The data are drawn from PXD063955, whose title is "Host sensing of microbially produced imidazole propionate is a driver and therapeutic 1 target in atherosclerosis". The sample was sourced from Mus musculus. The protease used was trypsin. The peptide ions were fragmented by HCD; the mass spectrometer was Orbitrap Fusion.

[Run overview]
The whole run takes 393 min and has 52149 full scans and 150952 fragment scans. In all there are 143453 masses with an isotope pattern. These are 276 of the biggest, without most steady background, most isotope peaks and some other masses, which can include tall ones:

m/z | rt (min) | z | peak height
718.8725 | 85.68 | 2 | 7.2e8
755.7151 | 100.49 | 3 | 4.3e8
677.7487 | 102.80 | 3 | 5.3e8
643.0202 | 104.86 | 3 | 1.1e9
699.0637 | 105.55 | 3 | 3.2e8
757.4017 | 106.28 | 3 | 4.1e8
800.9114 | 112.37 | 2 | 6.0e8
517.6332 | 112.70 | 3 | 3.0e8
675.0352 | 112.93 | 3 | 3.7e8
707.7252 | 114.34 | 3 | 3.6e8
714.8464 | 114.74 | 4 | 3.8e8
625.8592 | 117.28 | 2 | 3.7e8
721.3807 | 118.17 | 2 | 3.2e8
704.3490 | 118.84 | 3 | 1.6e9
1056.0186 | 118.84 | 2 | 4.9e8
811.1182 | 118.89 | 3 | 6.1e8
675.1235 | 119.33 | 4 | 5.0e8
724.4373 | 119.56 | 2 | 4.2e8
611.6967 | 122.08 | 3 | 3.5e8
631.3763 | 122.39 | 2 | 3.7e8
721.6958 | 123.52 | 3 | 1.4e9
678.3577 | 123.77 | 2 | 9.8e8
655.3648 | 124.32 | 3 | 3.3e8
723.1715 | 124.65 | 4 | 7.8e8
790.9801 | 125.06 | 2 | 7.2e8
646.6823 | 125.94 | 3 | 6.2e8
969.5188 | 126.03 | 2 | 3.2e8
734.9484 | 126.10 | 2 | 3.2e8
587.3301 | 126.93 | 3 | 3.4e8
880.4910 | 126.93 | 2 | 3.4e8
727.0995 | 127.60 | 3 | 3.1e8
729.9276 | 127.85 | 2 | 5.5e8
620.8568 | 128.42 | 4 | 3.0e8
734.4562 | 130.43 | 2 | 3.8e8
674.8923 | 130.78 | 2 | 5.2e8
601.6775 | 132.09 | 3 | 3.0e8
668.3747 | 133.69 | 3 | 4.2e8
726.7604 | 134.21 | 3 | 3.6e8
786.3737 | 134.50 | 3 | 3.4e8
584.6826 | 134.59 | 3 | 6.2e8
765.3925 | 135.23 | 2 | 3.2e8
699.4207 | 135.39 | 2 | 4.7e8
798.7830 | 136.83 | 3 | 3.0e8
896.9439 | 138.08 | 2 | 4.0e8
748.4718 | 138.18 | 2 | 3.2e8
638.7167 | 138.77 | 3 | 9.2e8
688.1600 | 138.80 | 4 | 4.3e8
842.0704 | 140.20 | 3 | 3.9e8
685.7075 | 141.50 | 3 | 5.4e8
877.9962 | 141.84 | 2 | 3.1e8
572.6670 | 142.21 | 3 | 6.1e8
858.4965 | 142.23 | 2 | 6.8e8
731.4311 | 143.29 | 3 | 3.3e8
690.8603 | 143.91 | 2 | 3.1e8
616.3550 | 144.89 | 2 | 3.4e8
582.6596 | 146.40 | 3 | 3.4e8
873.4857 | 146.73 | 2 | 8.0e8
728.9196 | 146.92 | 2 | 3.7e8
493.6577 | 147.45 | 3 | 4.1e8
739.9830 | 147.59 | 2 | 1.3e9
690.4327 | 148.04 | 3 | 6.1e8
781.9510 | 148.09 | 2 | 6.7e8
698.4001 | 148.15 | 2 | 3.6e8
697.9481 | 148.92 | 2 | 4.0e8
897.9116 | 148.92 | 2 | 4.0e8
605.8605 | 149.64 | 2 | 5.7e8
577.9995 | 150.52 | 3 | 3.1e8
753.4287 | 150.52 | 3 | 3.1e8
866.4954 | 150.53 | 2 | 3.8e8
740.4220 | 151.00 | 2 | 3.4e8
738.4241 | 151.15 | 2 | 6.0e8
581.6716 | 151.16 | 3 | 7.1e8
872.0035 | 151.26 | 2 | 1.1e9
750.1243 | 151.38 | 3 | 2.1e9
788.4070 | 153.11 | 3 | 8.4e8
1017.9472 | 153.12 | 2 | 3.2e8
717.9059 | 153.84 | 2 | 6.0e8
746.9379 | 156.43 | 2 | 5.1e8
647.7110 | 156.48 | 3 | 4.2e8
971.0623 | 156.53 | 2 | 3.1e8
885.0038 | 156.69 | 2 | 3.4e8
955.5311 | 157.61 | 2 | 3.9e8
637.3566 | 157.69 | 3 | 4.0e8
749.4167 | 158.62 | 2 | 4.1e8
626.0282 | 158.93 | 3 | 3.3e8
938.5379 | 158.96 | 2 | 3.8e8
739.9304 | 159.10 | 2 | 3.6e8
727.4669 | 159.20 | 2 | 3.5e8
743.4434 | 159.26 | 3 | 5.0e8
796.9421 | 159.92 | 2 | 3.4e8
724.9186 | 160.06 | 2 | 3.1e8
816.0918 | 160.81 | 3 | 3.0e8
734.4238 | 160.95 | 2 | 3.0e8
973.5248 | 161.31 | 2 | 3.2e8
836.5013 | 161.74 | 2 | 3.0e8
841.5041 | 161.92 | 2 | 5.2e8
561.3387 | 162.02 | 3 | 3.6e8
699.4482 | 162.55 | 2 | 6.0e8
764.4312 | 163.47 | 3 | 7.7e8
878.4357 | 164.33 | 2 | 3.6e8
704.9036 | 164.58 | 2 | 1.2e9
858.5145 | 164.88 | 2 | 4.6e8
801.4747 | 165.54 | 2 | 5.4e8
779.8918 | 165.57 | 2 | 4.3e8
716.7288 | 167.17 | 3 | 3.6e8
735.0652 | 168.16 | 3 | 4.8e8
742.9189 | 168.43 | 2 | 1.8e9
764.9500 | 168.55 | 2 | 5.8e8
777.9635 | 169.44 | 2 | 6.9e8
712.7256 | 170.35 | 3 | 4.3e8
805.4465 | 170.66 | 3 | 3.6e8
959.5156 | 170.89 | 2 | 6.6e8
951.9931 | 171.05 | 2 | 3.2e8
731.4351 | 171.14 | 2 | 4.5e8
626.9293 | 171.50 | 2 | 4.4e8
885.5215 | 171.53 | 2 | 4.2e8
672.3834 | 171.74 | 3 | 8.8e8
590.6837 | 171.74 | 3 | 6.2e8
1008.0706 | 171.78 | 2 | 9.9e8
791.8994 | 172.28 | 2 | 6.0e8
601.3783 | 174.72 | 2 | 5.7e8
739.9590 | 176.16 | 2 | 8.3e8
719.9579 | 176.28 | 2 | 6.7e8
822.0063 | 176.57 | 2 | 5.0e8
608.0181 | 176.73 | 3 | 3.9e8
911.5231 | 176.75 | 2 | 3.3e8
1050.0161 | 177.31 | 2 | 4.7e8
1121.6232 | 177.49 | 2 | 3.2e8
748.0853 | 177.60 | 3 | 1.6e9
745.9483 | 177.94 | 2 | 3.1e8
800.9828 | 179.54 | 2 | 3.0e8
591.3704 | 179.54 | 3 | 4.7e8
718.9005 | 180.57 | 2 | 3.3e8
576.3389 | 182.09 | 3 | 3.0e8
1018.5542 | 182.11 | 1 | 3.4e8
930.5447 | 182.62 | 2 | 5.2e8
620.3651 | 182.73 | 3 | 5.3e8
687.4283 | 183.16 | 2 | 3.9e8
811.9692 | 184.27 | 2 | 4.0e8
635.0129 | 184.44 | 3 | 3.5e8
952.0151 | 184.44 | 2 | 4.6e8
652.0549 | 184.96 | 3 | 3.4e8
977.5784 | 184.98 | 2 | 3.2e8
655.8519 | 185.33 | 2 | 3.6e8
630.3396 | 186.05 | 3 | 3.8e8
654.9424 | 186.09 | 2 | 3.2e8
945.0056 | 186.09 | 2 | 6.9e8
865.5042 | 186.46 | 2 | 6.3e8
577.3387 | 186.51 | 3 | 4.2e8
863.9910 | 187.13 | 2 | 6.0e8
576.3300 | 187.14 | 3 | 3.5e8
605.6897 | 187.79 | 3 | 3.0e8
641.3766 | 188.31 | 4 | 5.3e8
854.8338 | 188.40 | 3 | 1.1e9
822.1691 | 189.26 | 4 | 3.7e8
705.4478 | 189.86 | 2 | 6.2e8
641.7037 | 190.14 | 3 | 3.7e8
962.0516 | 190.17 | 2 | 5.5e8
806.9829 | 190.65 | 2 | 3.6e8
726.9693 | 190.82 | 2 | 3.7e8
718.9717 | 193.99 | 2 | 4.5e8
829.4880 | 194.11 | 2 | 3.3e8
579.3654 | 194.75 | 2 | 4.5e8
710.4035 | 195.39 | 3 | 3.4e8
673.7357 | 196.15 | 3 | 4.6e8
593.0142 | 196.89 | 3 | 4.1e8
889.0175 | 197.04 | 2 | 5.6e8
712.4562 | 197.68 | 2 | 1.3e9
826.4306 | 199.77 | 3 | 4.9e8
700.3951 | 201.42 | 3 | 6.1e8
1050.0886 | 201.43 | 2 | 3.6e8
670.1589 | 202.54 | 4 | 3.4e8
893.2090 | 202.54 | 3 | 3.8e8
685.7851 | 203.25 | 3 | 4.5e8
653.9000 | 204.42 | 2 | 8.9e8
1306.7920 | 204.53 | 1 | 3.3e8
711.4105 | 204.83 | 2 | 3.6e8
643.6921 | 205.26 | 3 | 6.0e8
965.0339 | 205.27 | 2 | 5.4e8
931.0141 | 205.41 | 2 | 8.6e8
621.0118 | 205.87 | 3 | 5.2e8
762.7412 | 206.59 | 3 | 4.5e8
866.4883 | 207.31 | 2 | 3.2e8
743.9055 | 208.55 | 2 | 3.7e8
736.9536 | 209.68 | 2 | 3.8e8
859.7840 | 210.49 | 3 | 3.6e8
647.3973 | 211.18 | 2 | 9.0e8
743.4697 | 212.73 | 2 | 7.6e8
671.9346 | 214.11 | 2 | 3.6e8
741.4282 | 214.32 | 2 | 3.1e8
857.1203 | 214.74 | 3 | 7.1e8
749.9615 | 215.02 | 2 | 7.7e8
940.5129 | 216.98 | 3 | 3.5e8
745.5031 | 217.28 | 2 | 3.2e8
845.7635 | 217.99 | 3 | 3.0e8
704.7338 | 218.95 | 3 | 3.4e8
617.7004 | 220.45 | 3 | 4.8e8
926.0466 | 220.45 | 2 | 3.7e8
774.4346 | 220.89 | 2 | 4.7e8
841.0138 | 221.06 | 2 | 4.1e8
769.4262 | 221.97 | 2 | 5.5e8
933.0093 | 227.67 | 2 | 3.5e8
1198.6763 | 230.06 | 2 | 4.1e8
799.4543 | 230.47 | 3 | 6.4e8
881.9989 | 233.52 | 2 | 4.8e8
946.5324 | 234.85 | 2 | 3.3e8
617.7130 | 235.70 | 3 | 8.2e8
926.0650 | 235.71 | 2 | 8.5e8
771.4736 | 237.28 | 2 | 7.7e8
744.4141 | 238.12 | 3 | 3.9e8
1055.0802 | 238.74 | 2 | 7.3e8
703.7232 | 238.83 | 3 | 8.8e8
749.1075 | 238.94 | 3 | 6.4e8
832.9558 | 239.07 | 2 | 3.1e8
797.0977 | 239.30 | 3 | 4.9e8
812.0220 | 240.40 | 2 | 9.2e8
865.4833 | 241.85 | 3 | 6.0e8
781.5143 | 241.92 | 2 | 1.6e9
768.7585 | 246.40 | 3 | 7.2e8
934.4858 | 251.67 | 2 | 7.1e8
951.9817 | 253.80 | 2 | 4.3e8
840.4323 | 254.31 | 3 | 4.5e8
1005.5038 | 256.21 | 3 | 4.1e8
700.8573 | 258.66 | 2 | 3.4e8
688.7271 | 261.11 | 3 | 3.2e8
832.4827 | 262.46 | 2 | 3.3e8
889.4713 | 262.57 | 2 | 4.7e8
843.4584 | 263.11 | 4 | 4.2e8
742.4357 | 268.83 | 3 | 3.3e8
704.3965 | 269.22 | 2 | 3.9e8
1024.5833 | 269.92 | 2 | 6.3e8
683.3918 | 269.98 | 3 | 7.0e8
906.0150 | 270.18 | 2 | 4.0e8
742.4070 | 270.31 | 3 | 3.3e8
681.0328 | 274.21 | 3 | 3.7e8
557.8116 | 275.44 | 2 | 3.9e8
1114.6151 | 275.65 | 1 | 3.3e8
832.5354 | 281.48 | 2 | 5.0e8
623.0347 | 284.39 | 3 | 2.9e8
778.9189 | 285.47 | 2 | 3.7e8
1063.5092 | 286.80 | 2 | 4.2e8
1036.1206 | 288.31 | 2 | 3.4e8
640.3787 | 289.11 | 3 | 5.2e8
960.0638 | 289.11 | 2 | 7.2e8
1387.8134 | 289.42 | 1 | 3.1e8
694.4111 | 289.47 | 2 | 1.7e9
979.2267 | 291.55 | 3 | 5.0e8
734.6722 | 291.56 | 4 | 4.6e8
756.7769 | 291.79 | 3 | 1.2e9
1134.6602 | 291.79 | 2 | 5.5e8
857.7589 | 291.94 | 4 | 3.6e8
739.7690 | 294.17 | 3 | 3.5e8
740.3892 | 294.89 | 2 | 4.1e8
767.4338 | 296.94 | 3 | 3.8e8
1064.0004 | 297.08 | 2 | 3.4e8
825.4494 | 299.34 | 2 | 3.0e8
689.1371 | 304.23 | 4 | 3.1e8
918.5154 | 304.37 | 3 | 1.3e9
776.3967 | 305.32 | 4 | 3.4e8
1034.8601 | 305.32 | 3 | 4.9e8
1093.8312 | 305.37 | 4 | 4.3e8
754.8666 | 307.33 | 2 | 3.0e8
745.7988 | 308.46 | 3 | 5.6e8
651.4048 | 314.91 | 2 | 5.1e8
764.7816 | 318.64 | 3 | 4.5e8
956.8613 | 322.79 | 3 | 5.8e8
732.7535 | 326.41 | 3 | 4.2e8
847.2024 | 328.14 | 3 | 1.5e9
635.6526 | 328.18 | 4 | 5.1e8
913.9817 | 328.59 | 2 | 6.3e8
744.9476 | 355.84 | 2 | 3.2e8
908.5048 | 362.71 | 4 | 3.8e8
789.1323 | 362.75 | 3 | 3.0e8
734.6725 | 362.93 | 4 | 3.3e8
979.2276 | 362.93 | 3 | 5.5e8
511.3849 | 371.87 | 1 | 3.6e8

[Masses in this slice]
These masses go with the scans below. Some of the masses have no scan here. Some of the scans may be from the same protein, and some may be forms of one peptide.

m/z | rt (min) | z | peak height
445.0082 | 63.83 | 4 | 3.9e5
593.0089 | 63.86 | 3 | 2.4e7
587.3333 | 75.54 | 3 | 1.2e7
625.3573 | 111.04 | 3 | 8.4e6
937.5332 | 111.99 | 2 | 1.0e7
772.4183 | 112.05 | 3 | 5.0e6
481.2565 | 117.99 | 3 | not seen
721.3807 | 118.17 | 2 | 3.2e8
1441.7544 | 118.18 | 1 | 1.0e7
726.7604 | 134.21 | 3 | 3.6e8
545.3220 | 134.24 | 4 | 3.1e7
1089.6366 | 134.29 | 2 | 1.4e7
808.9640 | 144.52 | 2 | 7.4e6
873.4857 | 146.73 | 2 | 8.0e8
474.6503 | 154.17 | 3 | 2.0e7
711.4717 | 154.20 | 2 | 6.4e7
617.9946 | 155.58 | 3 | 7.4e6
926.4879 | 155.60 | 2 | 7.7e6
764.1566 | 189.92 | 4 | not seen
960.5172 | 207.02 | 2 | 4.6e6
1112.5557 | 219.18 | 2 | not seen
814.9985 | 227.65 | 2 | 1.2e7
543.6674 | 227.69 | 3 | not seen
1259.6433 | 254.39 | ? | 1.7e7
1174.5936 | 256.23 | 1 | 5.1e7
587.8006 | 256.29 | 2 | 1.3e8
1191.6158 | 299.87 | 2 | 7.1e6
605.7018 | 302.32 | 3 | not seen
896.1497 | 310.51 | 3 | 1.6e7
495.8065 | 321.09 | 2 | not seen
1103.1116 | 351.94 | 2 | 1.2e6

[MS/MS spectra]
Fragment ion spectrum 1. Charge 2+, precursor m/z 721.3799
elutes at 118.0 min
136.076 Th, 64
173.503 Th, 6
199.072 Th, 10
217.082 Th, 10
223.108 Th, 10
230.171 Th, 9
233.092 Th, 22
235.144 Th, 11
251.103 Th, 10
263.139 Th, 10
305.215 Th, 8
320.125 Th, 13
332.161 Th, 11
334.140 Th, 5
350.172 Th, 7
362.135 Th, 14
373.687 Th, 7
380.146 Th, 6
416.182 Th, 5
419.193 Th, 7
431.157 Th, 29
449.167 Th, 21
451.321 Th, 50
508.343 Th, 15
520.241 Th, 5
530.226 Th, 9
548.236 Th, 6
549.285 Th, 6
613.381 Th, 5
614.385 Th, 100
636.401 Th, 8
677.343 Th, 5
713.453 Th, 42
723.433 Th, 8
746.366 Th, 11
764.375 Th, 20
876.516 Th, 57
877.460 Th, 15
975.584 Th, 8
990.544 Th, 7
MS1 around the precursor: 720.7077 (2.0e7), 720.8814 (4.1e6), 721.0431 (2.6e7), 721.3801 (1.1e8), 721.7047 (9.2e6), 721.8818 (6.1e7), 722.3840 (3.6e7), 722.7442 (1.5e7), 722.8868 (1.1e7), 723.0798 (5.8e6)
Proposed peptide: ESYSVYVYK[+304.2071] [confident, 99%]
From: Histone H2B type 1-C/E/G (H2bc4, Q6ZWY9) (or a close relative)
Assigned peaks: 451.321 (y1) | 614.385 (y2) | 713.453 (y3) | 876.516 (y4) | 975.584 (y5) | 217.082 (b2) | 380.146 (b3) | 199.072 (b2-H2O) | 362.135 (b3-H2O) | 449.167 (b4-H2O) | 548.236 (b5-H2O) | 223.108 (internal SY-CO) | 233.092 (internal SY-H2O) | 235.144 (internal VY-CO) | 251.103 (internal SY) | 263.139 (internal VY) | 332.161 (internal YSV-H2O) | 350.172 (internal YSV) | 136.076 (imm(Y)) | 305.215 (tag ion)

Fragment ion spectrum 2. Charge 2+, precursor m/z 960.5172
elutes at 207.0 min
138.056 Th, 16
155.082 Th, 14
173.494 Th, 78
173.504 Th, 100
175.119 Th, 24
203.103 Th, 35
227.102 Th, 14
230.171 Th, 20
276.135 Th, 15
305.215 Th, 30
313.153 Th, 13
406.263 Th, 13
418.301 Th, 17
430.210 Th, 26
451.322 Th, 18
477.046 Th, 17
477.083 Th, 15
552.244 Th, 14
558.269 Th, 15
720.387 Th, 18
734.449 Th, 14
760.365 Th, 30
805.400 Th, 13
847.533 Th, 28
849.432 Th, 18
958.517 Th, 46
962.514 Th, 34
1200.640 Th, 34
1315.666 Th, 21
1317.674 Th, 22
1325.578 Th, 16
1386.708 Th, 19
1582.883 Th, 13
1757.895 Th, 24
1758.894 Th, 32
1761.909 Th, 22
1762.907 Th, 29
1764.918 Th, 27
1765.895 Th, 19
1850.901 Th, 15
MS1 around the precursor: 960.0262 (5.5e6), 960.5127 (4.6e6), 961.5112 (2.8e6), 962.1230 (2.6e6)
Proposed peptide: [+304.2071]-TQADELPAC[+57.0215]LLSAAR [confident, 99%]
From: Serine/threonine-protein kinase A-Raf (Araf, P04627)
Assigned peaks: 175.119 (y1) | 958.517 (y9) | 1200.640 (y11) | 1315.666 (y12) | 1386.708 (y13) | 406.263 (b1) | 720.387 (b4) | 849.432 (b5) | 962.514 (b6) | 305.215 (tag ion)

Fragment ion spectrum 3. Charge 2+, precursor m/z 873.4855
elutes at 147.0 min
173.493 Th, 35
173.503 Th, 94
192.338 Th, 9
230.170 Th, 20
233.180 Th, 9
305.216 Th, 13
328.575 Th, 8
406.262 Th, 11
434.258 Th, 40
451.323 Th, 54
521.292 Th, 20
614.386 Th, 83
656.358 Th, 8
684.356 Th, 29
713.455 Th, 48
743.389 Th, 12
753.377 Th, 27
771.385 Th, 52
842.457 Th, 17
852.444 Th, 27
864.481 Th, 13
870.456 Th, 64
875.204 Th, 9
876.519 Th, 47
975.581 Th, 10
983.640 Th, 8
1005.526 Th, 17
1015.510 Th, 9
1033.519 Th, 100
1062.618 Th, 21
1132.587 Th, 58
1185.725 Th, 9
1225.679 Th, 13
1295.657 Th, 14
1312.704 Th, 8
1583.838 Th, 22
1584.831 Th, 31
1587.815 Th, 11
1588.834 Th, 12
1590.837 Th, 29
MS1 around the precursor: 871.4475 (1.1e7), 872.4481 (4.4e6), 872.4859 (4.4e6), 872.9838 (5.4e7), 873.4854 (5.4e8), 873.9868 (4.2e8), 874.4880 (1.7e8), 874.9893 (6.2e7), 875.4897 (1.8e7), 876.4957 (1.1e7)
Relative to scan 1, the neutral mass is about 304.21 Da heavier. Recurring here: scan 1's y1, y2, y3, y4 and y5. Shifted by that mass: that scan's b2 to 521.292, b3 to 684.356.
Proposed peptide: [+304.2071]-ESYSVYVYK[+304.2071] [confident, 99%]
From: Histone H2B type 1-C/E/G (H2bc4, Q6ZWY9) (or a close relative)
Assigned peaks: 451.323 (y1) | 614.386 (y2) | 713.455 (y3) | 876.519 (y4) | 975.581 (y5) | 1062.618 (y6) | 1225.679 (y7) | 1312.704 (y8) | 434.258 (b1) | 521.292 (b2) | 684.356 (b3) | 771.385 (b4) | 870.456 (b5) | 1033.519 (b6) | 1132.587 (b7) | 1295.657 (b8) | 753.377 (b4-H2O) | 852.444 (b5-H2O) | 1015.510 (b6-H2O) | 406.262 (a1) | 656.358 (a3) | 743.389 (a4) | 842.457 (a5) | 1005.526 (a6) | 864.481 (prec-H2O^2+) | 305.216 (tag ion)

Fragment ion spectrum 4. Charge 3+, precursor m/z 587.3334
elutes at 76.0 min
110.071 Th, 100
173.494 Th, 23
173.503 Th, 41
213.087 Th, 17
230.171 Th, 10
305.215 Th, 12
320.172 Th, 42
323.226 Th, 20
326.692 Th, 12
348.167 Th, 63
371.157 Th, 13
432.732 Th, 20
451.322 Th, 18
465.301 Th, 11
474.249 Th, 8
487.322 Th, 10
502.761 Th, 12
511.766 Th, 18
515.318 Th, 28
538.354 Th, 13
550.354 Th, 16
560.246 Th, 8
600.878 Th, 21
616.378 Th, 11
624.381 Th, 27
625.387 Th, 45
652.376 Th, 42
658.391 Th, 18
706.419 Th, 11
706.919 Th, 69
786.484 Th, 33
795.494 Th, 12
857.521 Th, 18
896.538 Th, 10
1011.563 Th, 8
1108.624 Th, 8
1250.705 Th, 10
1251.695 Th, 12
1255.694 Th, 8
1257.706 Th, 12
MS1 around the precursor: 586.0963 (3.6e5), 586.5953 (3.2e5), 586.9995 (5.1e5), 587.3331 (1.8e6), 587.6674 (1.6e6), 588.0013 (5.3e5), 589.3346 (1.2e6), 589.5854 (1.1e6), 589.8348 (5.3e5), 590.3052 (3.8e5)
Proposed peptide: [+304.2071]-Q[-17.0265]VHPDTGISSK[+304.2071] [likely, 75%]
From: Histone H2B type 1-C/E/G (H2bc4, Q6ZWY9) (or a close relative), if the peptide is right
Assigned peaks: 451.322 (y1) | 538.354 (y2) | 625.387 (y3) | 795.494 (y5) | 896.538 (y6) | 1011.563 (y7) | 1108.624 (y8) | 515.318 (b2) | 652.376 (b3) | 326.692 (b3^2+) | 432.732 (b5^2+) | 511.766 (b7^2+) | 474.249 (b6-H2O^2+) | 502.761 (b7-H2O^2+) | 487.322 (a2) | 624.381 (a3) | 213.087 (internal PD) | 371.157 (internal PDTG) | 110.071 (imm(H)) | 305.215 (tag ion)

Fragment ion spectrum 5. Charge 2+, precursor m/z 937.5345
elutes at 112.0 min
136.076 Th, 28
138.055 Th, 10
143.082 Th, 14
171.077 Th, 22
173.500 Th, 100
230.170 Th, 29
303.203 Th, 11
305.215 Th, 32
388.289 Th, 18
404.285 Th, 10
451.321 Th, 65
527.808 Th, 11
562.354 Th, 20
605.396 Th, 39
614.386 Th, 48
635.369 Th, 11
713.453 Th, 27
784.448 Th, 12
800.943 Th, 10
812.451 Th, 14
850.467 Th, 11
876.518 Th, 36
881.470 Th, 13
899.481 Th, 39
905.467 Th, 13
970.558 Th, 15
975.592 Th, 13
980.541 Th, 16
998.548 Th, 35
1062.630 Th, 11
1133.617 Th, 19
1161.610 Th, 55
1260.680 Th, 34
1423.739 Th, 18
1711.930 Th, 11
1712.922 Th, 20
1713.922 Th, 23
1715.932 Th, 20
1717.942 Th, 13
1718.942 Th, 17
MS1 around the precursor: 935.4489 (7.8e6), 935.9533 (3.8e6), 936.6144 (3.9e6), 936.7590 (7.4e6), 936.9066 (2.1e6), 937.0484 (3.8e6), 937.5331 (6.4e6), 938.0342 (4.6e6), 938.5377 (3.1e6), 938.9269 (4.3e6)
Against scan 3, the neutral mass is about 128.10 Da heavier. Shared peaks include scan 3's y1, y2, y3, y4, y5 and y6. Shifted by that mass: that scan's b1 to 562.354 (b2 here), b3 to 812.451 (b4 here), b4 to 899.481 (b5 here), b5 to 998.548 (b6 here), b6 to 1161.610 (b7 here).
Proposed peptide: K[+304.2071]ESYSVYVYK[+304.2071] [likely, 80%] / [+304.2071]-KESYSVYVYK[+304.2071] [unlikely, 15%]
Same sequence; the site is what is uncertain.
From: Histone H2B type 1-C/E/G (H2bc4, Q6ZWY9) (or a close relative)
Assigned peaks (top candidate): 451.321 (y1) | 614.386 (y2) | 713.453 (y3) | 876.518 (y4) | 975.592 (y5) | 1062.630 (y6) | 562.354 (b2) | 812.451 (b4) | 899.481 (b5) | 998.548 (b6) | 1161.610 (b7) | 1260.680 (b8) | 1423.739 (b9) | 881.470 (b5-H2O) | 980.541 (b6-H2O) | 970.558 (a6) | 1133.617 (a7) | 136.076 (imm(Y)) | 305.215 (tag ion)

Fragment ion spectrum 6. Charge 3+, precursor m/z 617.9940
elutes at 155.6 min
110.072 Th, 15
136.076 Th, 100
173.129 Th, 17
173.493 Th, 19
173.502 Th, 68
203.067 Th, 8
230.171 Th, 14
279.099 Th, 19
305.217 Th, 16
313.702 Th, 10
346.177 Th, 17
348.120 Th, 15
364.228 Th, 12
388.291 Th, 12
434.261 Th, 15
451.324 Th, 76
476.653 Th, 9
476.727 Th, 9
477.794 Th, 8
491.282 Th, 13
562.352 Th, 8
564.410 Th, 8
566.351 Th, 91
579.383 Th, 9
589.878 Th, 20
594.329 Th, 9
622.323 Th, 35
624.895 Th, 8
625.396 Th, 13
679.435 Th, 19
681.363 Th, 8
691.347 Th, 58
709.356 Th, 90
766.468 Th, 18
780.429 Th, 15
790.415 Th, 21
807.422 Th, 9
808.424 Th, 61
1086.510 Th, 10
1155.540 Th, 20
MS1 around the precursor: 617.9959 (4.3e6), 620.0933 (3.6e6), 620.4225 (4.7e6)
Proposed peptide: [+304.2071]-EGMSVYDSLDK[+304.2071] [confident, 99%]
From: Serine/threonine-protein kinase A-Raf (Araf, P04627)
Assigned peaks: 451.324 (y1) | 566.351 (y2) | 679.435 (y3) | 766.468 (y4) | 434.261 (b1) | 491.282 (b2) | 622.323 (b3) | 709.356 (b4) | 808.424 (b5) | 1086.510 (b7) | 691.347 (b4-H2O) | 790.415 (b5-H2O) | 1155.540 (b8-H2O) | 594.329 (a3) | 681.363 (a4) | 780.429 (a5) | 203.067 (internal DS) | 279.099 (internal YD) | 136.076 (imm(Y)) | 305.217 (tag ion)

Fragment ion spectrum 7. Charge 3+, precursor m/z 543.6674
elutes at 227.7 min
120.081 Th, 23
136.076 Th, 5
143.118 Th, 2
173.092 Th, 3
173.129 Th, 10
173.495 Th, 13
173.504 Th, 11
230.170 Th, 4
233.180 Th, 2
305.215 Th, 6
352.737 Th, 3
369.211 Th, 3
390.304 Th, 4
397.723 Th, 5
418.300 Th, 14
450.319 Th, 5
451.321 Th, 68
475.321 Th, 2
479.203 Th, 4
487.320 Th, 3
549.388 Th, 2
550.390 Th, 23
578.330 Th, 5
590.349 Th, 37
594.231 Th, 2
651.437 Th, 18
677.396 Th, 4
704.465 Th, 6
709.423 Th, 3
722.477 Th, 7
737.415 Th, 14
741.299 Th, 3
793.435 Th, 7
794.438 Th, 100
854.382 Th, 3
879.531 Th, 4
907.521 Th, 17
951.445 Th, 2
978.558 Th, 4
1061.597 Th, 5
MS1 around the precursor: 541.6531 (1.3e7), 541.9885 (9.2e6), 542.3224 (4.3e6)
Proposed peptide: [+304.2071]-IGDFGLATVK[+304.2071] [confident, 99%]
From: Serine/threonine-protein kinase A-Raf (Araf, P04627) (or a close relative)
Assigned peaks: 451.321 (y1) | 550.390 (y2) | 651.437 (y3) | 722.477 (y4) | 418.300 (b1) | 475.321 (b2) | 590.349 (b3) | 737.415 (b4) | 794.438 (b5) | 907.521 (b6) | 978.558 (b7) | 704.465 (y4-H2O) | 352.737 (y4-H2O^2+) | 1061.597 (b8-H2O) | 390.304 (a1) | 709.423 (a4) | 879.531 (a6) | 173.092 (internal AT) | 120.081 (imm(F)) | 305.215 (tag ion)

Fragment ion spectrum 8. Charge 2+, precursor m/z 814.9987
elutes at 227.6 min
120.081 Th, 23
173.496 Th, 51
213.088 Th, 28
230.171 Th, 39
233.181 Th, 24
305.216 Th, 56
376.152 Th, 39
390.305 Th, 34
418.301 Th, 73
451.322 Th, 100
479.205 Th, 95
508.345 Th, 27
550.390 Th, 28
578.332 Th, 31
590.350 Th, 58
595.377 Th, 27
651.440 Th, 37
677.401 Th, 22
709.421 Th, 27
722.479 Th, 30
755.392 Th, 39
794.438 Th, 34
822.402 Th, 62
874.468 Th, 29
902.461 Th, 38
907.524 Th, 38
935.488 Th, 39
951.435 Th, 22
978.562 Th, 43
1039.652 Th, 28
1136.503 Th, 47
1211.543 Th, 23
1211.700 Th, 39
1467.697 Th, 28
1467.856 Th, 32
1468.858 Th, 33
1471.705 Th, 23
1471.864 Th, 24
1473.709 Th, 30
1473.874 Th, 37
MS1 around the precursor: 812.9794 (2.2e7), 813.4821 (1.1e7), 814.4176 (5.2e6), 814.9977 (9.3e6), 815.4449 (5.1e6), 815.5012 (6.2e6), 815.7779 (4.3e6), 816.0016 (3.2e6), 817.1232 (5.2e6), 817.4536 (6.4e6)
Same neutral mass as scan 7, at another charge and at about the same time. The peaks in common include scan 7's b3, b5, b6, b7, y1, y2, y3 and y4.
Proposed peptide: [+304.2071]-IGDFGLATVK[+304.2071] [confident, 99%]
From: Serine/threonine-protein kinase A-Raf (Araf, P04627) (or a close relative)
Assigned peaks: 451.322 (y1) | 550.390 (y2) | 651.440 (y3) | 722.479 (y4) | 1039.652 (y7) | 1211.700 (y9) | 418.301 (b1) | 590.350 (b3) | 794.438 (b5) | 907.524 (b6) | 978.562 (b7) | 390.305 (a1) | 120.081 (imm(F)) | 305.216 (tag ion)

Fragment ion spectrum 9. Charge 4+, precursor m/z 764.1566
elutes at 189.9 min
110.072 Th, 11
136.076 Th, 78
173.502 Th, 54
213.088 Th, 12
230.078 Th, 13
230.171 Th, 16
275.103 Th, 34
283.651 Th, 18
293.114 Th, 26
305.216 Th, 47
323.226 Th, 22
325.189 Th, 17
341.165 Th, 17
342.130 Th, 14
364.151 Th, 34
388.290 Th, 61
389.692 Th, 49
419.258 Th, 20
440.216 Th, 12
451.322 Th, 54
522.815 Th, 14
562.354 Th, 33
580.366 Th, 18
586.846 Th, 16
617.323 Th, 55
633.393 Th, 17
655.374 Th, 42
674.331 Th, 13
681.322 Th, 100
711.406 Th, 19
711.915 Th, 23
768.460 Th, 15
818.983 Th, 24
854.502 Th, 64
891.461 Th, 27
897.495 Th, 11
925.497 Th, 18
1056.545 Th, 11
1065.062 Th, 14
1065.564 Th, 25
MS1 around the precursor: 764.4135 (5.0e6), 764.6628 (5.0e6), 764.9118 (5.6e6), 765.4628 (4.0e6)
Proposed peptide: [+42.0106]-SYAEK[+304.2071]PDEITK[+304.2071]DEWMEK[+304.2071] [probable, 90%]
From: Glucose-induced degradation protein 8 homolog (Gid8, Q9D7M1)
Assigned peaks: 451.322 (y1) | 580.366 (y2) | 711.406 (y3) | 1065.062 (y12^2+) | 293.114 (b2) | 364.151 (b3) | 925.497 (b5) | 562.354 (y2-H2O) | 1056.545 (y12-NH3^2+) | 275.103 (b2-H2O) | 342.130 (internal PDE) | 633.393 (internal AEK[+304.2071]) | 136.076 (imm(Y)) | 305.216 (tag ion) | 1065.564 (y12^2+ isotope)

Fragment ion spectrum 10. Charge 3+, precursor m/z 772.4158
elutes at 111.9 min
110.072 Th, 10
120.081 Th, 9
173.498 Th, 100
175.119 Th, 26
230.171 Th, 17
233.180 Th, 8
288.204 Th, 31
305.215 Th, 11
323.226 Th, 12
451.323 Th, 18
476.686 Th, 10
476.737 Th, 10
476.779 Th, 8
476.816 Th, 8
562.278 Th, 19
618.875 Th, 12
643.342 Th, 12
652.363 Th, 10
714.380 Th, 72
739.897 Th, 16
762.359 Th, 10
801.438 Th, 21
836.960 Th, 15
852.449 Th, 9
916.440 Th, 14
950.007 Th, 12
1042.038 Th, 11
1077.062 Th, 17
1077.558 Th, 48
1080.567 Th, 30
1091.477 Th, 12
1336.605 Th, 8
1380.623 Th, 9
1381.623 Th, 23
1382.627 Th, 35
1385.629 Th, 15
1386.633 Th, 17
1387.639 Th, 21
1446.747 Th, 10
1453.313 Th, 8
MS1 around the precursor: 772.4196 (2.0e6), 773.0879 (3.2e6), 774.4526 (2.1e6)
Proposed peptide: [+304.2071]-ELK[+304.2071]EQYSDAPEEIR [confident, 99%]
From: Neuroguidin (Ngdn, Q9DB96)
Assigned peaks: 175.119 (y1) | 288.204 (y2) | 643.342 (y5) | 714.380 (y6) | 916.440 (y8) | 1336.605 (y11) | 618.875 (b5^2+) | 801.438 (b8^2+) | 836.960 (b9^2+) | 950.007 (b11^2+) | 305.215 (tag ion)

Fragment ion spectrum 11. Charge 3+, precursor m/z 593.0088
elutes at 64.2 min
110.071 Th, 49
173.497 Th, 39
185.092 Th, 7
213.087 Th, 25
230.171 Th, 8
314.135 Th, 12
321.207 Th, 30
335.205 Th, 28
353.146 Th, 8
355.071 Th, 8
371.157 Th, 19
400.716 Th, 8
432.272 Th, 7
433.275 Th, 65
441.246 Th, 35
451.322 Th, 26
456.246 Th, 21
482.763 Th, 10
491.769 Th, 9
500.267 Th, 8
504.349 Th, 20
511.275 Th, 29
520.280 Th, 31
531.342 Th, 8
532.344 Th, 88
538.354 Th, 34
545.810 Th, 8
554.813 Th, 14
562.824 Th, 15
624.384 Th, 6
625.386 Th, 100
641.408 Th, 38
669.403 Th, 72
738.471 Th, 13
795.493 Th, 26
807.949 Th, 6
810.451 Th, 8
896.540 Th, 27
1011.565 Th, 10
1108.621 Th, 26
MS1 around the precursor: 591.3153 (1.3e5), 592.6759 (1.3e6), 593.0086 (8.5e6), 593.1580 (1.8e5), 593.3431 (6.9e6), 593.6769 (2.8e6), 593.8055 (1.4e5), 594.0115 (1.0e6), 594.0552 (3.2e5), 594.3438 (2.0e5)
Proposed peptide: [+304.2071]-QVHPDTGISSK[+304.2071] [confident, 99%]
From: Histone H2B type 1-C/E/G (H2bc4, Q6ZWY9) (or a close relative)
Assigned peaks: 451.322 (y1) | 538.354 (y2) | 625.386 (y3) | 738.471 (y4) | 795.493 (y5) | 896.540 (y6) | 1011.565 (y7) | 1108.621 (y8) | 554.813 (y8^2+) | 433.275 (b1) | 532.344 (b2) | 669.403 (b3) | 335.205 (b3^2+) | 441.246 (b5^2+) | 491.769 (b6^2+) | 520.280 (b7^2+) | 545.810 (y8-H2O^2+) | 482.763 (b6-H2O^2+) | 511.275 (b7-H2O^2+) | 504.349 (a2) | 641.408 (a3) | 185.092 (internal PD-CO) | 213.087 (internal PD) | 314.135 (internal PDT) | 371.157 (internal PDTG) | 110.071 (imm(H))

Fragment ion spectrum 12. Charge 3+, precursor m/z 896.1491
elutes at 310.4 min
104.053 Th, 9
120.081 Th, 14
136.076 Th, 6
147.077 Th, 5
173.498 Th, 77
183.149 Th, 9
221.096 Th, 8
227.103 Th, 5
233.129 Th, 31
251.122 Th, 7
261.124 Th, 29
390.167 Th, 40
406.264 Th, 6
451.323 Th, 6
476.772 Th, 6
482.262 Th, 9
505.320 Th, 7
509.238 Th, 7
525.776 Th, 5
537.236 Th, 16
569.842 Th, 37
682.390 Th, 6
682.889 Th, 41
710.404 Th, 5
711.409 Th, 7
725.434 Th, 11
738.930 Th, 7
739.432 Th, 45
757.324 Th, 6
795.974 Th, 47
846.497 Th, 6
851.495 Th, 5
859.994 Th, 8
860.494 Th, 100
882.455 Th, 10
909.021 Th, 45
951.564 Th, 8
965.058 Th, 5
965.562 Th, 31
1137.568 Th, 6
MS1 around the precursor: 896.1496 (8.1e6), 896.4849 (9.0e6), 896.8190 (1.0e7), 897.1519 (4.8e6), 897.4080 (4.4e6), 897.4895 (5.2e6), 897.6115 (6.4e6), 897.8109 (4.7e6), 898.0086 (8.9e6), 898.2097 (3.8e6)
Proposed peptide: [+304.2071]-TNGK[+304.2071]EPELLEPIPYEFMA [confident, 99%]
From: Large ribosomal subunit protein eL21 (Rpl21, O09167)
Assigned peaks: 221.096 (y2) | 757.324 (y6) | 406.264 (b1) | 505.320 (b4^2+) | 569.842 (b5^2+) | 682.889 (b7^2+) | 739.432 (b8^2+) | 795.974 (b9^2+) | 860.494 (b10^2+) | 909.021 (b11^2+) | 965.562 (b12^2+) | 851.495 (b10-H2O^2+) | 227.103 (internal EP) | 233.129 (internal PY-CO) | 261.124 (internal PY) | 390.167 (internal PYE) | 537.236 (internal PYEF) | 104.053 (imm(M)) | 120.081 (imm(F)) | 136.076 (imm(Y))

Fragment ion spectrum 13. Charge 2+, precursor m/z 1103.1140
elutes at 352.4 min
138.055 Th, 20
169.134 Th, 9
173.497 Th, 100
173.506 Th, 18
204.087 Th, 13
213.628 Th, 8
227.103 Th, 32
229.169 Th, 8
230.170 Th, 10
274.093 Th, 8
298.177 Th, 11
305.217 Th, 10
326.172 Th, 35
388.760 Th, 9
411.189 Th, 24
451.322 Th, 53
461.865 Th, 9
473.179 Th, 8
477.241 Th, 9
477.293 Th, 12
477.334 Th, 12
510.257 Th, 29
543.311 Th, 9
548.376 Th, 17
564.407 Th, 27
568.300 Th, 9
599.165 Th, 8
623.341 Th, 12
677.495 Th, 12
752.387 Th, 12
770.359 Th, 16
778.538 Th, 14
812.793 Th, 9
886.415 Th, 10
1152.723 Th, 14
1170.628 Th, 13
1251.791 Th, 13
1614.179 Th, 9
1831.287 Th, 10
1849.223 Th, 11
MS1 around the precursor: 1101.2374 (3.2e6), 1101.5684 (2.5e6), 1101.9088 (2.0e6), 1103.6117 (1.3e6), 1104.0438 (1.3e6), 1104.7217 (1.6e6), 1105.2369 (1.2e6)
Proposed peptide: [+42.0106]-AAPEVLESDVSSSITLLK[+304.2071] [confident, 99%]
From: Neuroguidin (Ngdn, Q9DB96)
Assigned peaks: 451.322 (y1) | 564.407 (y2) | 677.495 (y3) | 778.538 (y4) | 1152.723 (y8) | 1251.791 (y9) | 411.189 (b4) | 510.257 (b5) | 623.341 (b6) | 752.387 (b7) | 326.172 (internal PEV) | 568.300 (internal PEVLE) | 305.217 (tag ion)

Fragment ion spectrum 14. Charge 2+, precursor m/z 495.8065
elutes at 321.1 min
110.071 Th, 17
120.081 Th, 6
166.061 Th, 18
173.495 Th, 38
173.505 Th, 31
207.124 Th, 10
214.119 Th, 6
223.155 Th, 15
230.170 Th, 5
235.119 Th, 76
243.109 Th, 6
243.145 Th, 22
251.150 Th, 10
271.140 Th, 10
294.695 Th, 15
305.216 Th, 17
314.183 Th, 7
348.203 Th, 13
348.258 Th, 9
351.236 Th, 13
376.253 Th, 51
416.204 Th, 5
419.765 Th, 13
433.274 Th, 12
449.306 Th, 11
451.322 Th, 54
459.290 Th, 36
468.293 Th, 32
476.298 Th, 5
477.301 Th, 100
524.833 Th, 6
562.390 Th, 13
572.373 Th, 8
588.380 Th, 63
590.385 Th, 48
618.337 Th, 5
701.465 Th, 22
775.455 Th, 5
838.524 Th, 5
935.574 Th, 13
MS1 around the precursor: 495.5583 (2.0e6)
Proposed peptide: unknown

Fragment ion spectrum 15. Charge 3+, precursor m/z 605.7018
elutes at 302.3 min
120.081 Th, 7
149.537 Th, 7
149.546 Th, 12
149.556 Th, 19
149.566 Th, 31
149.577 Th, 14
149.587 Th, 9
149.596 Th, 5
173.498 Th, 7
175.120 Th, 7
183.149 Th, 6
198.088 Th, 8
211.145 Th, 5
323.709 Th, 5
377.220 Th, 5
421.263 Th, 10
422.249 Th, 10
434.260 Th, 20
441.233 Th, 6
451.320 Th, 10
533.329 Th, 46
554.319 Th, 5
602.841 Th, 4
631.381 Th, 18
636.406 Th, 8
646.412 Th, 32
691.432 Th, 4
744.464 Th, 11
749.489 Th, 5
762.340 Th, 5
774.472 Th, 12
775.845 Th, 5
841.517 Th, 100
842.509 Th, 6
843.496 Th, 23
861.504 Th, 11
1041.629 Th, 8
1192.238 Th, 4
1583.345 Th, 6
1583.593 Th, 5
Proposed peptide: [+304.2071]-EVLQSLPLTEIIR [confident, 99%]
From: Signal transducer and activator of transcription 2 (Stat2, Q9WVL2)
Assigned peaks: 175.120 (y1) | 631.381 (y5) | 744.464 (y6) | 841.517 (y7) | 421.263 (y7^2+) | 1041.629 (y9) | 691.432 (y12^2+) | 434.260 (b1) | 533.329 (b2) | 646.412 (b3) | 774.472 (b4) | 861.504 (b5) | 843.496 (b5-H2O) | 183.149 (internal LP-CO) | 211.145 (internal LP) | 441.233 (internal PLTE) | 554.319 (internal PLTEI)

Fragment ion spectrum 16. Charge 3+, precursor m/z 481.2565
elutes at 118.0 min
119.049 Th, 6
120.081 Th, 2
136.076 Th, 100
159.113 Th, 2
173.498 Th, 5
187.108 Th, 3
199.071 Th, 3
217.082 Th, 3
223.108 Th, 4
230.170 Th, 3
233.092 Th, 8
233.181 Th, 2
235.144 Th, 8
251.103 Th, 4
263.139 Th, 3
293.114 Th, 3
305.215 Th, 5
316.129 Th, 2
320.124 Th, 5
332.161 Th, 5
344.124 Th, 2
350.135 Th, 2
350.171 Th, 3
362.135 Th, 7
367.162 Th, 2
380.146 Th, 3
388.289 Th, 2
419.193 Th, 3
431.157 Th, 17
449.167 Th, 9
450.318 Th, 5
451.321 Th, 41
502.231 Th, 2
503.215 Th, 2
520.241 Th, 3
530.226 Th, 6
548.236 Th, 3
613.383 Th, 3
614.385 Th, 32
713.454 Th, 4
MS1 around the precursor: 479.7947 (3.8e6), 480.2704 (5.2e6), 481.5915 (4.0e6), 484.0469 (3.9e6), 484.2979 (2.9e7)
Same neutral mass as scan 1, at another charge and at about the same time. Recurring here: that scan's b2, b3, y1, y2 and y3.
Proposed peptide: ESYSVYVYK[+304.2071] [confident, 99%]
From: Histone H2B type 1-C/E/G (H2bc4, Q6ZWY9) (or a close relative)
Assigned peaks: 451.321 (y1) | 614.385 (y2) | 713.454 (y3) | 217.082 (b2) | 380.146 (b3) | 199.071 (b2-H2O) | 362.135 (b3-H2O) | 449.167 (b4-H2O) | 548.236 (b5-H2O) | 159.113 (internal SV-CO) | 187.108 (internal SV) | 223.108 (internal SY-CO) | 233.092 (internal SY-H2O) | 235.144 (internal VY-CO) | 251.103 (internal SY) | 263.139 (internal VY) | 332.161 (internal YSV-H2O) | 350.171 (internal YSV) | 136.076 (imm(Y)) | 305.215 (tag ion)

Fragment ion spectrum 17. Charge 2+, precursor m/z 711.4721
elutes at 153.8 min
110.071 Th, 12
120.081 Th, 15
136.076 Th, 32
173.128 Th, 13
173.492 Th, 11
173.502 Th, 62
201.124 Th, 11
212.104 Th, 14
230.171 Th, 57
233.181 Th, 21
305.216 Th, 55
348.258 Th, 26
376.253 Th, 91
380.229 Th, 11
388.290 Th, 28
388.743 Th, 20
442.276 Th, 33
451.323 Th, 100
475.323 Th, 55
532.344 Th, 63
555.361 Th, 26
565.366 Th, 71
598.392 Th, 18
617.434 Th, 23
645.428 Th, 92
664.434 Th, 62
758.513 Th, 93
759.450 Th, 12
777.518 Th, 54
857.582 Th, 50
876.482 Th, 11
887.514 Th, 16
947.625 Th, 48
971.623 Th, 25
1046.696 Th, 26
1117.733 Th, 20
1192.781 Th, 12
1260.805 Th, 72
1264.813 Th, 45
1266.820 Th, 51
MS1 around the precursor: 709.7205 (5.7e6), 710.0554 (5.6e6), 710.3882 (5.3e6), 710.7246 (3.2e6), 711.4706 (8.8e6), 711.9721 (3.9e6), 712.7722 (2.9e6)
Proposed peptide: [+304.2071]-AVGIIVNK[+304.2071] [confident, 99%]
From: Large ribosomal subunit protein eL21 (Rpl21, O09167)
Assigned peaks: 451.323 (y1) | 565.366 (y2) | 664.434 (y3) | 777.518 (y4) | 947.625 (y6) | 1046.696 (y7) | 376.253 (b1) | 475.323 (b2) | 532.344 (b3) | 645.428 (b4) | 758.513 (b5) | 857.582 (b6) | 971.623 (b7) | 348.258 (a1) | 617.434 (a4) | 305.216 (tag ion)

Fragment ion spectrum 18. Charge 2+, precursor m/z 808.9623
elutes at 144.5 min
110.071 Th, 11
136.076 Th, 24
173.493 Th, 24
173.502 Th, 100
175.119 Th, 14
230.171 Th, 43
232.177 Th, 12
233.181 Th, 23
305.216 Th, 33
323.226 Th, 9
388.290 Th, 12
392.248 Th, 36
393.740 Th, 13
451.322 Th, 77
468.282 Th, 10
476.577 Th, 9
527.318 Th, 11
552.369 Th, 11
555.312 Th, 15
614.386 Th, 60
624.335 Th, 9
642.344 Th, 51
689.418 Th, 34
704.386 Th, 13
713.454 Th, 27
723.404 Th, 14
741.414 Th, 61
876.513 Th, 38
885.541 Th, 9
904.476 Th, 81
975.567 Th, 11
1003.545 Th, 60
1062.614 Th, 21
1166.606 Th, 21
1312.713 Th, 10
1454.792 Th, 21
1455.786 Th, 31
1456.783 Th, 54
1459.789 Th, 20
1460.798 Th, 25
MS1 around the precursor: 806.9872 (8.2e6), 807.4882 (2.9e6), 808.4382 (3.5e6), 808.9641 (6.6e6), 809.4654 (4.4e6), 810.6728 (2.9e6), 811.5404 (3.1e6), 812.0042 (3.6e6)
Relative to scan 3, the neutral mass is about 129.05 Da lighter. Recurring here: that scan's y1, y2, y3, y4 and y6. Shifted by that mass: scan 3's b2 to 392.248 (b1 here), b3 to 555.312 (b2 here), b4 to 642.344 (b3 here), b5 to 741.414 (b4 here), b6 to 904.476 (b5 here).
Proposed peptide: [+304.2071]-SYSVYVYK[+304.2071] [confident, 99%]
From: Histone H2B type 1-C/E/G (H2bc4, Q6ZWY9) (or a close relative)
Assigned peaks: 451.322 (y1) | 614.386 (y2) | 713.454 (y3) | 876.513 (y4) | 1062.614 (y6) | 392.248 (b1) | 555.312 (b2) | 642.344 (b3) | 741.414 (b4) | 904.476 (b5) | 1003.545 (b6) | 1166.606 (b7) | 624.335 (b3-H2O) | 723.404 (b4-H2O) | 527.318 (a2) | 136.076 (imm(Y)) | 305.216 (tag ion)

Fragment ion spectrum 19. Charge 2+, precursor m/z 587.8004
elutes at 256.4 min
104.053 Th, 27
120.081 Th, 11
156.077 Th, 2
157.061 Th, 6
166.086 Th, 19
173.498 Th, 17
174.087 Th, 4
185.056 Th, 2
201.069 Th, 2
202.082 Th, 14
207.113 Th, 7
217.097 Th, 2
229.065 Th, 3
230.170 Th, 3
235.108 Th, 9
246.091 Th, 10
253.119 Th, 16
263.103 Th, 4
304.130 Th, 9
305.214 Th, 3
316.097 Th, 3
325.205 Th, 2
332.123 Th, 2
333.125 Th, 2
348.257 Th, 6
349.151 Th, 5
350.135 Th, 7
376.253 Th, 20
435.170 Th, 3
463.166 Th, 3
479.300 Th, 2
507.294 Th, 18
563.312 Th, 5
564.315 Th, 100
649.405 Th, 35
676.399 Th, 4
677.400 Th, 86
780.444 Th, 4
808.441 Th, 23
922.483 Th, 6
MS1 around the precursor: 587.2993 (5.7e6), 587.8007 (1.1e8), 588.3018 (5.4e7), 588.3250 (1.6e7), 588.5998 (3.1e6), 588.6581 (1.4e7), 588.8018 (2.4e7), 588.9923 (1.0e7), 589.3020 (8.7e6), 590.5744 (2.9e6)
Proposed peptide: [+304.2071]-AMGIMNSF [confident, 99%]
From: Histone H2B type 1-C/E/G (H2bc4, Q6ZWY9) (or a close relative)
Assigned peaks: 166.086 (y1) | 253.119 (y2) | 376.253 (b1) | 507.294 (b2) | 564.315 (b3) | 677.400 (b4) | 808.441 (b5) | 922.483 (b6) | 235.108 (y2-H2O) | 349.151 (y3-H2O) | 350.135 (y3-NH3) | 348.257 (a1) | 479.300 (a2) | 649.405 (a4) | 780.444 (a5) | 174.087 (internal NS-CO) | 202.082 (internal NS) | 246.091 (internal MN) | 333.125 (internal MNS) | 104.053 (imm(M)) | 120.081 (imm(F)) | 305.214 (tag ion)

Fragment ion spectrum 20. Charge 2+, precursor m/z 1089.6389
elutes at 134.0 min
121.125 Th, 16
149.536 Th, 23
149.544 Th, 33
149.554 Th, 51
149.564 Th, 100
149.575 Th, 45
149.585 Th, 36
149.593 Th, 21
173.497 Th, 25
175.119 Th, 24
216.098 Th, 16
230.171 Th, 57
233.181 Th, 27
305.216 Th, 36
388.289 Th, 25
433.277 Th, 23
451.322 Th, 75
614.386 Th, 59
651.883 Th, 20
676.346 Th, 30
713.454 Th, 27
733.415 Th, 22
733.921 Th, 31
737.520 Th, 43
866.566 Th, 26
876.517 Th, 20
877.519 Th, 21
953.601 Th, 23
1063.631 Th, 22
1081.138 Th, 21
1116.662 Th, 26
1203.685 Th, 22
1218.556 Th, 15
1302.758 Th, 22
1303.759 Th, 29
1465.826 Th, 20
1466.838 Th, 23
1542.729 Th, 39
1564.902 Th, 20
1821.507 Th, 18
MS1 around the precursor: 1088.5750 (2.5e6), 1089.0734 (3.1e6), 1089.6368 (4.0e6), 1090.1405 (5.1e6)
Compared with scan 3, this peptide measures about 432.31 Da heavier. Shared peaks include that scan's y1, y2, y3 and y4. Moved by the same mass: that scan's b1 to 866.566 (b2 here), b2 to 953.601 (b3 here), b3 to 1116.662 (b4 here), b4 to 1203.685 (b5 here), b5 to 1302.758 (b6 here).
Proposed peptide: [+304.2071]-K[+304.2071]ESYSVYVYK[+304.2071] [confident, 99%]
From: Histone H2B type 1-C/E/G (H2bc4, Q6ZWY9) (or a close relative)
Assigned peaks: 451.322 (y1) | 614.386 (y2) | 713.454 (y3) | 876.517 (y4) | 737.520 (b1) | 866.566 (b2) | 953.601 (b3) | 1116.662 (b4) | 1203.685 (b5) | 1302.758 (b6) | 651.883 (b6^2+) | 1465.826 (b7) | 733.415 (b7^2+) | 1564.902 (b8) | 1081.138 (prec-NH3^2+) | 305.216 (tag ion) | 733.921 (b7^2+ isotope) | 877.519 (y4 isotope) | 1303.759 (b6 isotope) | 1466.838 (b7 isotope)

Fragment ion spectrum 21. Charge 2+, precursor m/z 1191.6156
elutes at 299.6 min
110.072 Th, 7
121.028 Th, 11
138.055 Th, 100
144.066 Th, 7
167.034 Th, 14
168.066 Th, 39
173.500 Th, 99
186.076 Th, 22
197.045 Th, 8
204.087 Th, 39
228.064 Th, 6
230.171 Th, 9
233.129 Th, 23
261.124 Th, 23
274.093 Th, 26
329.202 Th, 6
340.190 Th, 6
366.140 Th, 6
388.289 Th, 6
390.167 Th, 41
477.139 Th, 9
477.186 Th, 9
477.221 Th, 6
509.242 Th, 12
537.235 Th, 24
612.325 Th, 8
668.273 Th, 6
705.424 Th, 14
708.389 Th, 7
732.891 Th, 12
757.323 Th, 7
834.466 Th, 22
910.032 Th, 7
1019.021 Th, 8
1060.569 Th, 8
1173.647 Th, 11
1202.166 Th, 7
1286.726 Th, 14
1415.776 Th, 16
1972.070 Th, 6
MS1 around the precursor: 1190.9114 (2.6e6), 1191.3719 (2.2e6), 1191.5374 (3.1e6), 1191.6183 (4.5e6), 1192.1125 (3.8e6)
Proposed peptide: TNGK[+304.2071]EPELLEPIPYEFMA [probable, 90%]
From: Large ribosomal subunit protein eL21 (Rpl21, O09167)
Assigned peaks: 757.323 (y6) | 705.424 (b4) | 834.466 (b5) | 1060.569 (b7) | 1173.647 (b8) | 1286.726 (b9) | 1415.776 (b10) | 708.389 (b10^2+)

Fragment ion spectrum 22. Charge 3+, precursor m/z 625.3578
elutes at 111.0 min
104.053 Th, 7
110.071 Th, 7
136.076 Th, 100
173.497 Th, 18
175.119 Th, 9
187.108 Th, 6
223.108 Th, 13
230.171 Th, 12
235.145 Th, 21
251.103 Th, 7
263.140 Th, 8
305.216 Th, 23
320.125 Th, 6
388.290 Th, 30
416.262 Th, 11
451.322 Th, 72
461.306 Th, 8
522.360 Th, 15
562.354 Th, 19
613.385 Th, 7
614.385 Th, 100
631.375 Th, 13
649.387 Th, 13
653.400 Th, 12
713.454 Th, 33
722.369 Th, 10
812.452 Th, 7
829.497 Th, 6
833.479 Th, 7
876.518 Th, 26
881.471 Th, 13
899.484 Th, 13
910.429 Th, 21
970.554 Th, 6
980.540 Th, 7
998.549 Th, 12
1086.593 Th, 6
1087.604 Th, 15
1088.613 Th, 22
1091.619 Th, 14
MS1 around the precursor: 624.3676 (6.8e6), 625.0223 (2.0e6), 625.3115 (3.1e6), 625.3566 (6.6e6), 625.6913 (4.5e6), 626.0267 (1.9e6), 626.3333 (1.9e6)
Relative to scan 20, the neutral mass is about 304.21 Da lighter. Recurring here: scan 20's y1, y2, y3 and y4. Shifted by that mass: that scan's b2 to 562.354, b3 to 649.387, b4 to 812.452, b5 to 899.484, b6 to 998.549.
Proposed peptide: K[+304.2071]ESYSVYVYK[+304.2071] [probable, 95%]
From: Histone H2B type 1-C/E/G (H2bc4, Q6ZWY9) (or a close relative)
Assigned peaks: 451.322 (y1) | 614.385 (y2) | 713.454 (y3) | 876.518 (y4) | 562.354 (b2) | 649.387 (b3) | 812.452 (b4) | 899.484 (b5) | 998.549 (b6) | 631.375 (b3-H2O) | 881.471 (b5-H2O) | 980.540 (b6-H2O) | 970.554 (a6) | 187.108 (internal SV) | 223.108 (internal SY-CO) | 235.145 (internal VY-CO) | 251.103 (internal SY) | 263.140 (internal VY) | 136.076 (imm(Y)) | 305.216 (tag ion)

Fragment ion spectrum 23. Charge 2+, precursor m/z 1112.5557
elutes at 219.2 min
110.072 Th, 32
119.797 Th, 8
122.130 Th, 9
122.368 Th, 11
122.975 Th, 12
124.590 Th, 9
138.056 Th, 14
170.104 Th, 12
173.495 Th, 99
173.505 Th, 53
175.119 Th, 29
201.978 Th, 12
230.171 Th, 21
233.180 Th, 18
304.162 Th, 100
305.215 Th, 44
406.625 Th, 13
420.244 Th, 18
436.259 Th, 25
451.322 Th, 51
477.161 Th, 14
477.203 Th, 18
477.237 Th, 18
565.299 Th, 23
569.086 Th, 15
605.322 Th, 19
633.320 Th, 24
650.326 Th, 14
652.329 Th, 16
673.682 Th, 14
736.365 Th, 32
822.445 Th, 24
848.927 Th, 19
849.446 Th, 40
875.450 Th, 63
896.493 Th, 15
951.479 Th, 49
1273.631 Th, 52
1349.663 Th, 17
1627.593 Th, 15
Proposed peptide: [+304.2071]-MESGIEPSVDLETLDER [confident, 99%]
From: Glucose-induced degradation protein 8 homolog (Gid8, Q9D7M1)
Assigned peaks: 175.119 (y1) | 304.162 (y2) | 633.320 (y5) | 875.450 (y7) | 1273.631 (y11) | 436.259 (b1) | 565.299 (b2) | 652.329 (b3) | 822.445 (b5) | 951.479 (b6) | 1349.663 (b10) | 305.215 (tag ion)

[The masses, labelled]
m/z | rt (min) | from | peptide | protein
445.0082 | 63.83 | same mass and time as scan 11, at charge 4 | [+304.2071]-QVHPDTGISSK[+304.2071] | H2bc4 (or a close relative)
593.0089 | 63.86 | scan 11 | [+304.2071]-QVHPDTGISSK[+304.2071] | H2bc4 (or a close relative)
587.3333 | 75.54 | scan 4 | [+304.2071]-Q[-17.0265]VHPDTGISSK[+304.2071] (uncertain) | H2bc4 (or a close relative), if the peptide is right
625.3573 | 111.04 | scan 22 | K[+304.2071]ESYSVYVYK[+304.2071] | H2bc4 (or a close relative)
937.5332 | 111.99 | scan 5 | K[+304.2071]ESYSVYVYK[+304.2071] (site uncertain) | H2bc4 (or a close relative)
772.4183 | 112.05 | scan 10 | [+304.2071]-ELK[+304.2071]EQYSDAPEEIR | Ngdn
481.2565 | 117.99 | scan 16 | ESYSVYVYK[+304.2071] | H2bc4 (or a close relative)
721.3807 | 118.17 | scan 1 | ESYSVYVYK[+304.2071] | H2bc4 (or a close relative)
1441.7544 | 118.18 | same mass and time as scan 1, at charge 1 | ESYSVYVYK[+304.2071] | H2bc4 (or a close relative)
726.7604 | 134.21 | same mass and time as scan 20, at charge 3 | [+304.2071]-K[+304.2071]ESYSVYVYK[+304.2071] | H2bc4 (or a close relative)
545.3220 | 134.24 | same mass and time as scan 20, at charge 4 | [+304.2071]-K[+304.2071]ESYSVYVYK[+304.2071] | H2bc4 (or a close relative)
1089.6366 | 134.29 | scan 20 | [+304.2071]-K[+304.2071]ESYSVYVYK[+304.2071] | H2bc4 (or a close relative)
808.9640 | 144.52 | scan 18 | [+304.2071]-SYSVYVYK[+304.2071] | H2bc4 (or a close relative)
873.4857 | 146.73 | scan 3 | [+304.2071]-ESYSVYVYK[+304.2071] | H2bc4 (or a close relative)
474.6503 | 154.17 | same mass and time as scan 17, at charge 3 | [+304.2071]-AVGIIVNK[+304.2071] | Rpl21
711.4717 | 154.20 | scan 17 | [+304.2071]-AVGIIVNK[+304.2071] | Rpl21
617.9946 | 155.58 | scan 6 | [+304.2071]-EGMSVYDSLDK[+304.2071] | Araf
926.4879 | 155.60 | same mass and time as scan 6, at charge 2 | [+304.2071]-EGMSVYDSLDK[+304.2071] | Araf
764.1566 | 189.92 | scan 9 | [+42.0106]-SYAEK[+304.2071]PDEITK[+304.2071]DEWMEK[+304.2071] | Gid8
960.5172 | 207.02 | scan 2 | [+304.2071]-TQADELPAC[+57.0215]LLSAAR | Araf
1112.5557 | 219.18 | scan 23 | [+304.2071]-MESGIEPSVDLETLDER | Gid8
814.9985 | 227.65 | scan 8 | [+304.2071]-IGDFGLATVK[+304.2071] | Araf (or a close relative)
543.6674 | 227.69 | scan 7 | [+304.2071]-IGDFGLATVK[+304.2071] | Araf (or a close relative)
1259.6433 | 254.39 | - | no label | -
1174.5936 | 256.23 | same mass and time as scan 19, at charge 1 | [+304.2071]-AMGIMNSF | H2bc4 (or a close relative)
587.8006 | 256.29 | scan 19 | [+304.2071]-AMGIMNSF | H2bc4 (or a close relative)
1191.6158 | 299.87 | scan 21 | TNGK[+304.2071]EPELLEPIPYEFMA | Rpl21
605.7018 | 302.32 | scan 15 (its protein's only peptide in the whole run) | [+304.2071]-EVLQSLPLTEIIR | Stat2 (rests on one peptide)
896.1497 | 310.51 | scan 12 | [+304.2071]-TNGK[+304.2071]EPELLEPIPYEFMA | Rpl21
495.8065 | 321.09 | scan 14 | no label | -
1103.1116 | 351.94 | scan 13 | [+42.0106]-AAPEVLESDVSSSITLLK[+304.2071] | Ngdn

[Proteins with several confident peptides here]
- Scans 1, 3, 5, 11, 16, 18, 19, 20 and 22: 5 peptides of Histone H2B type 1-C/E/G (H2bc4, Q6ZWY9). These scans cover residues 35-44 and 48-66 of its 126 residues. Each could also come from a close relative. Scan 4 may belong here too.
- Scans 2, 6, 7 and 8: 3 peptides of Serine/threonine-protein kinase A-Raf (Araf, P04627). These scans cover residues 37-47, 443-452 and 587-601 of its 604 residues. 1 of the peptides could also come from a close relative.
- Scans 9 and 23: 2 peptides of Glucose-induced degradation protein 8 homolog (Gid8, Q9D7M1). These scans cover residues 2-18 and 51-67 of its 228 residues.
- Scans 10 and 13: 2 peptides of Neuroguidin (Ngdn, Q9DB96). These scans cover residues 2-19 and 208-221 of its 315 residues.
- Scans 12, 17 and 21: 2 peptides of Large ribosomal subunit protein eL21 (Rpl21, O09167). These scans cover residues 71-78 and 143-160 of its 160 residues.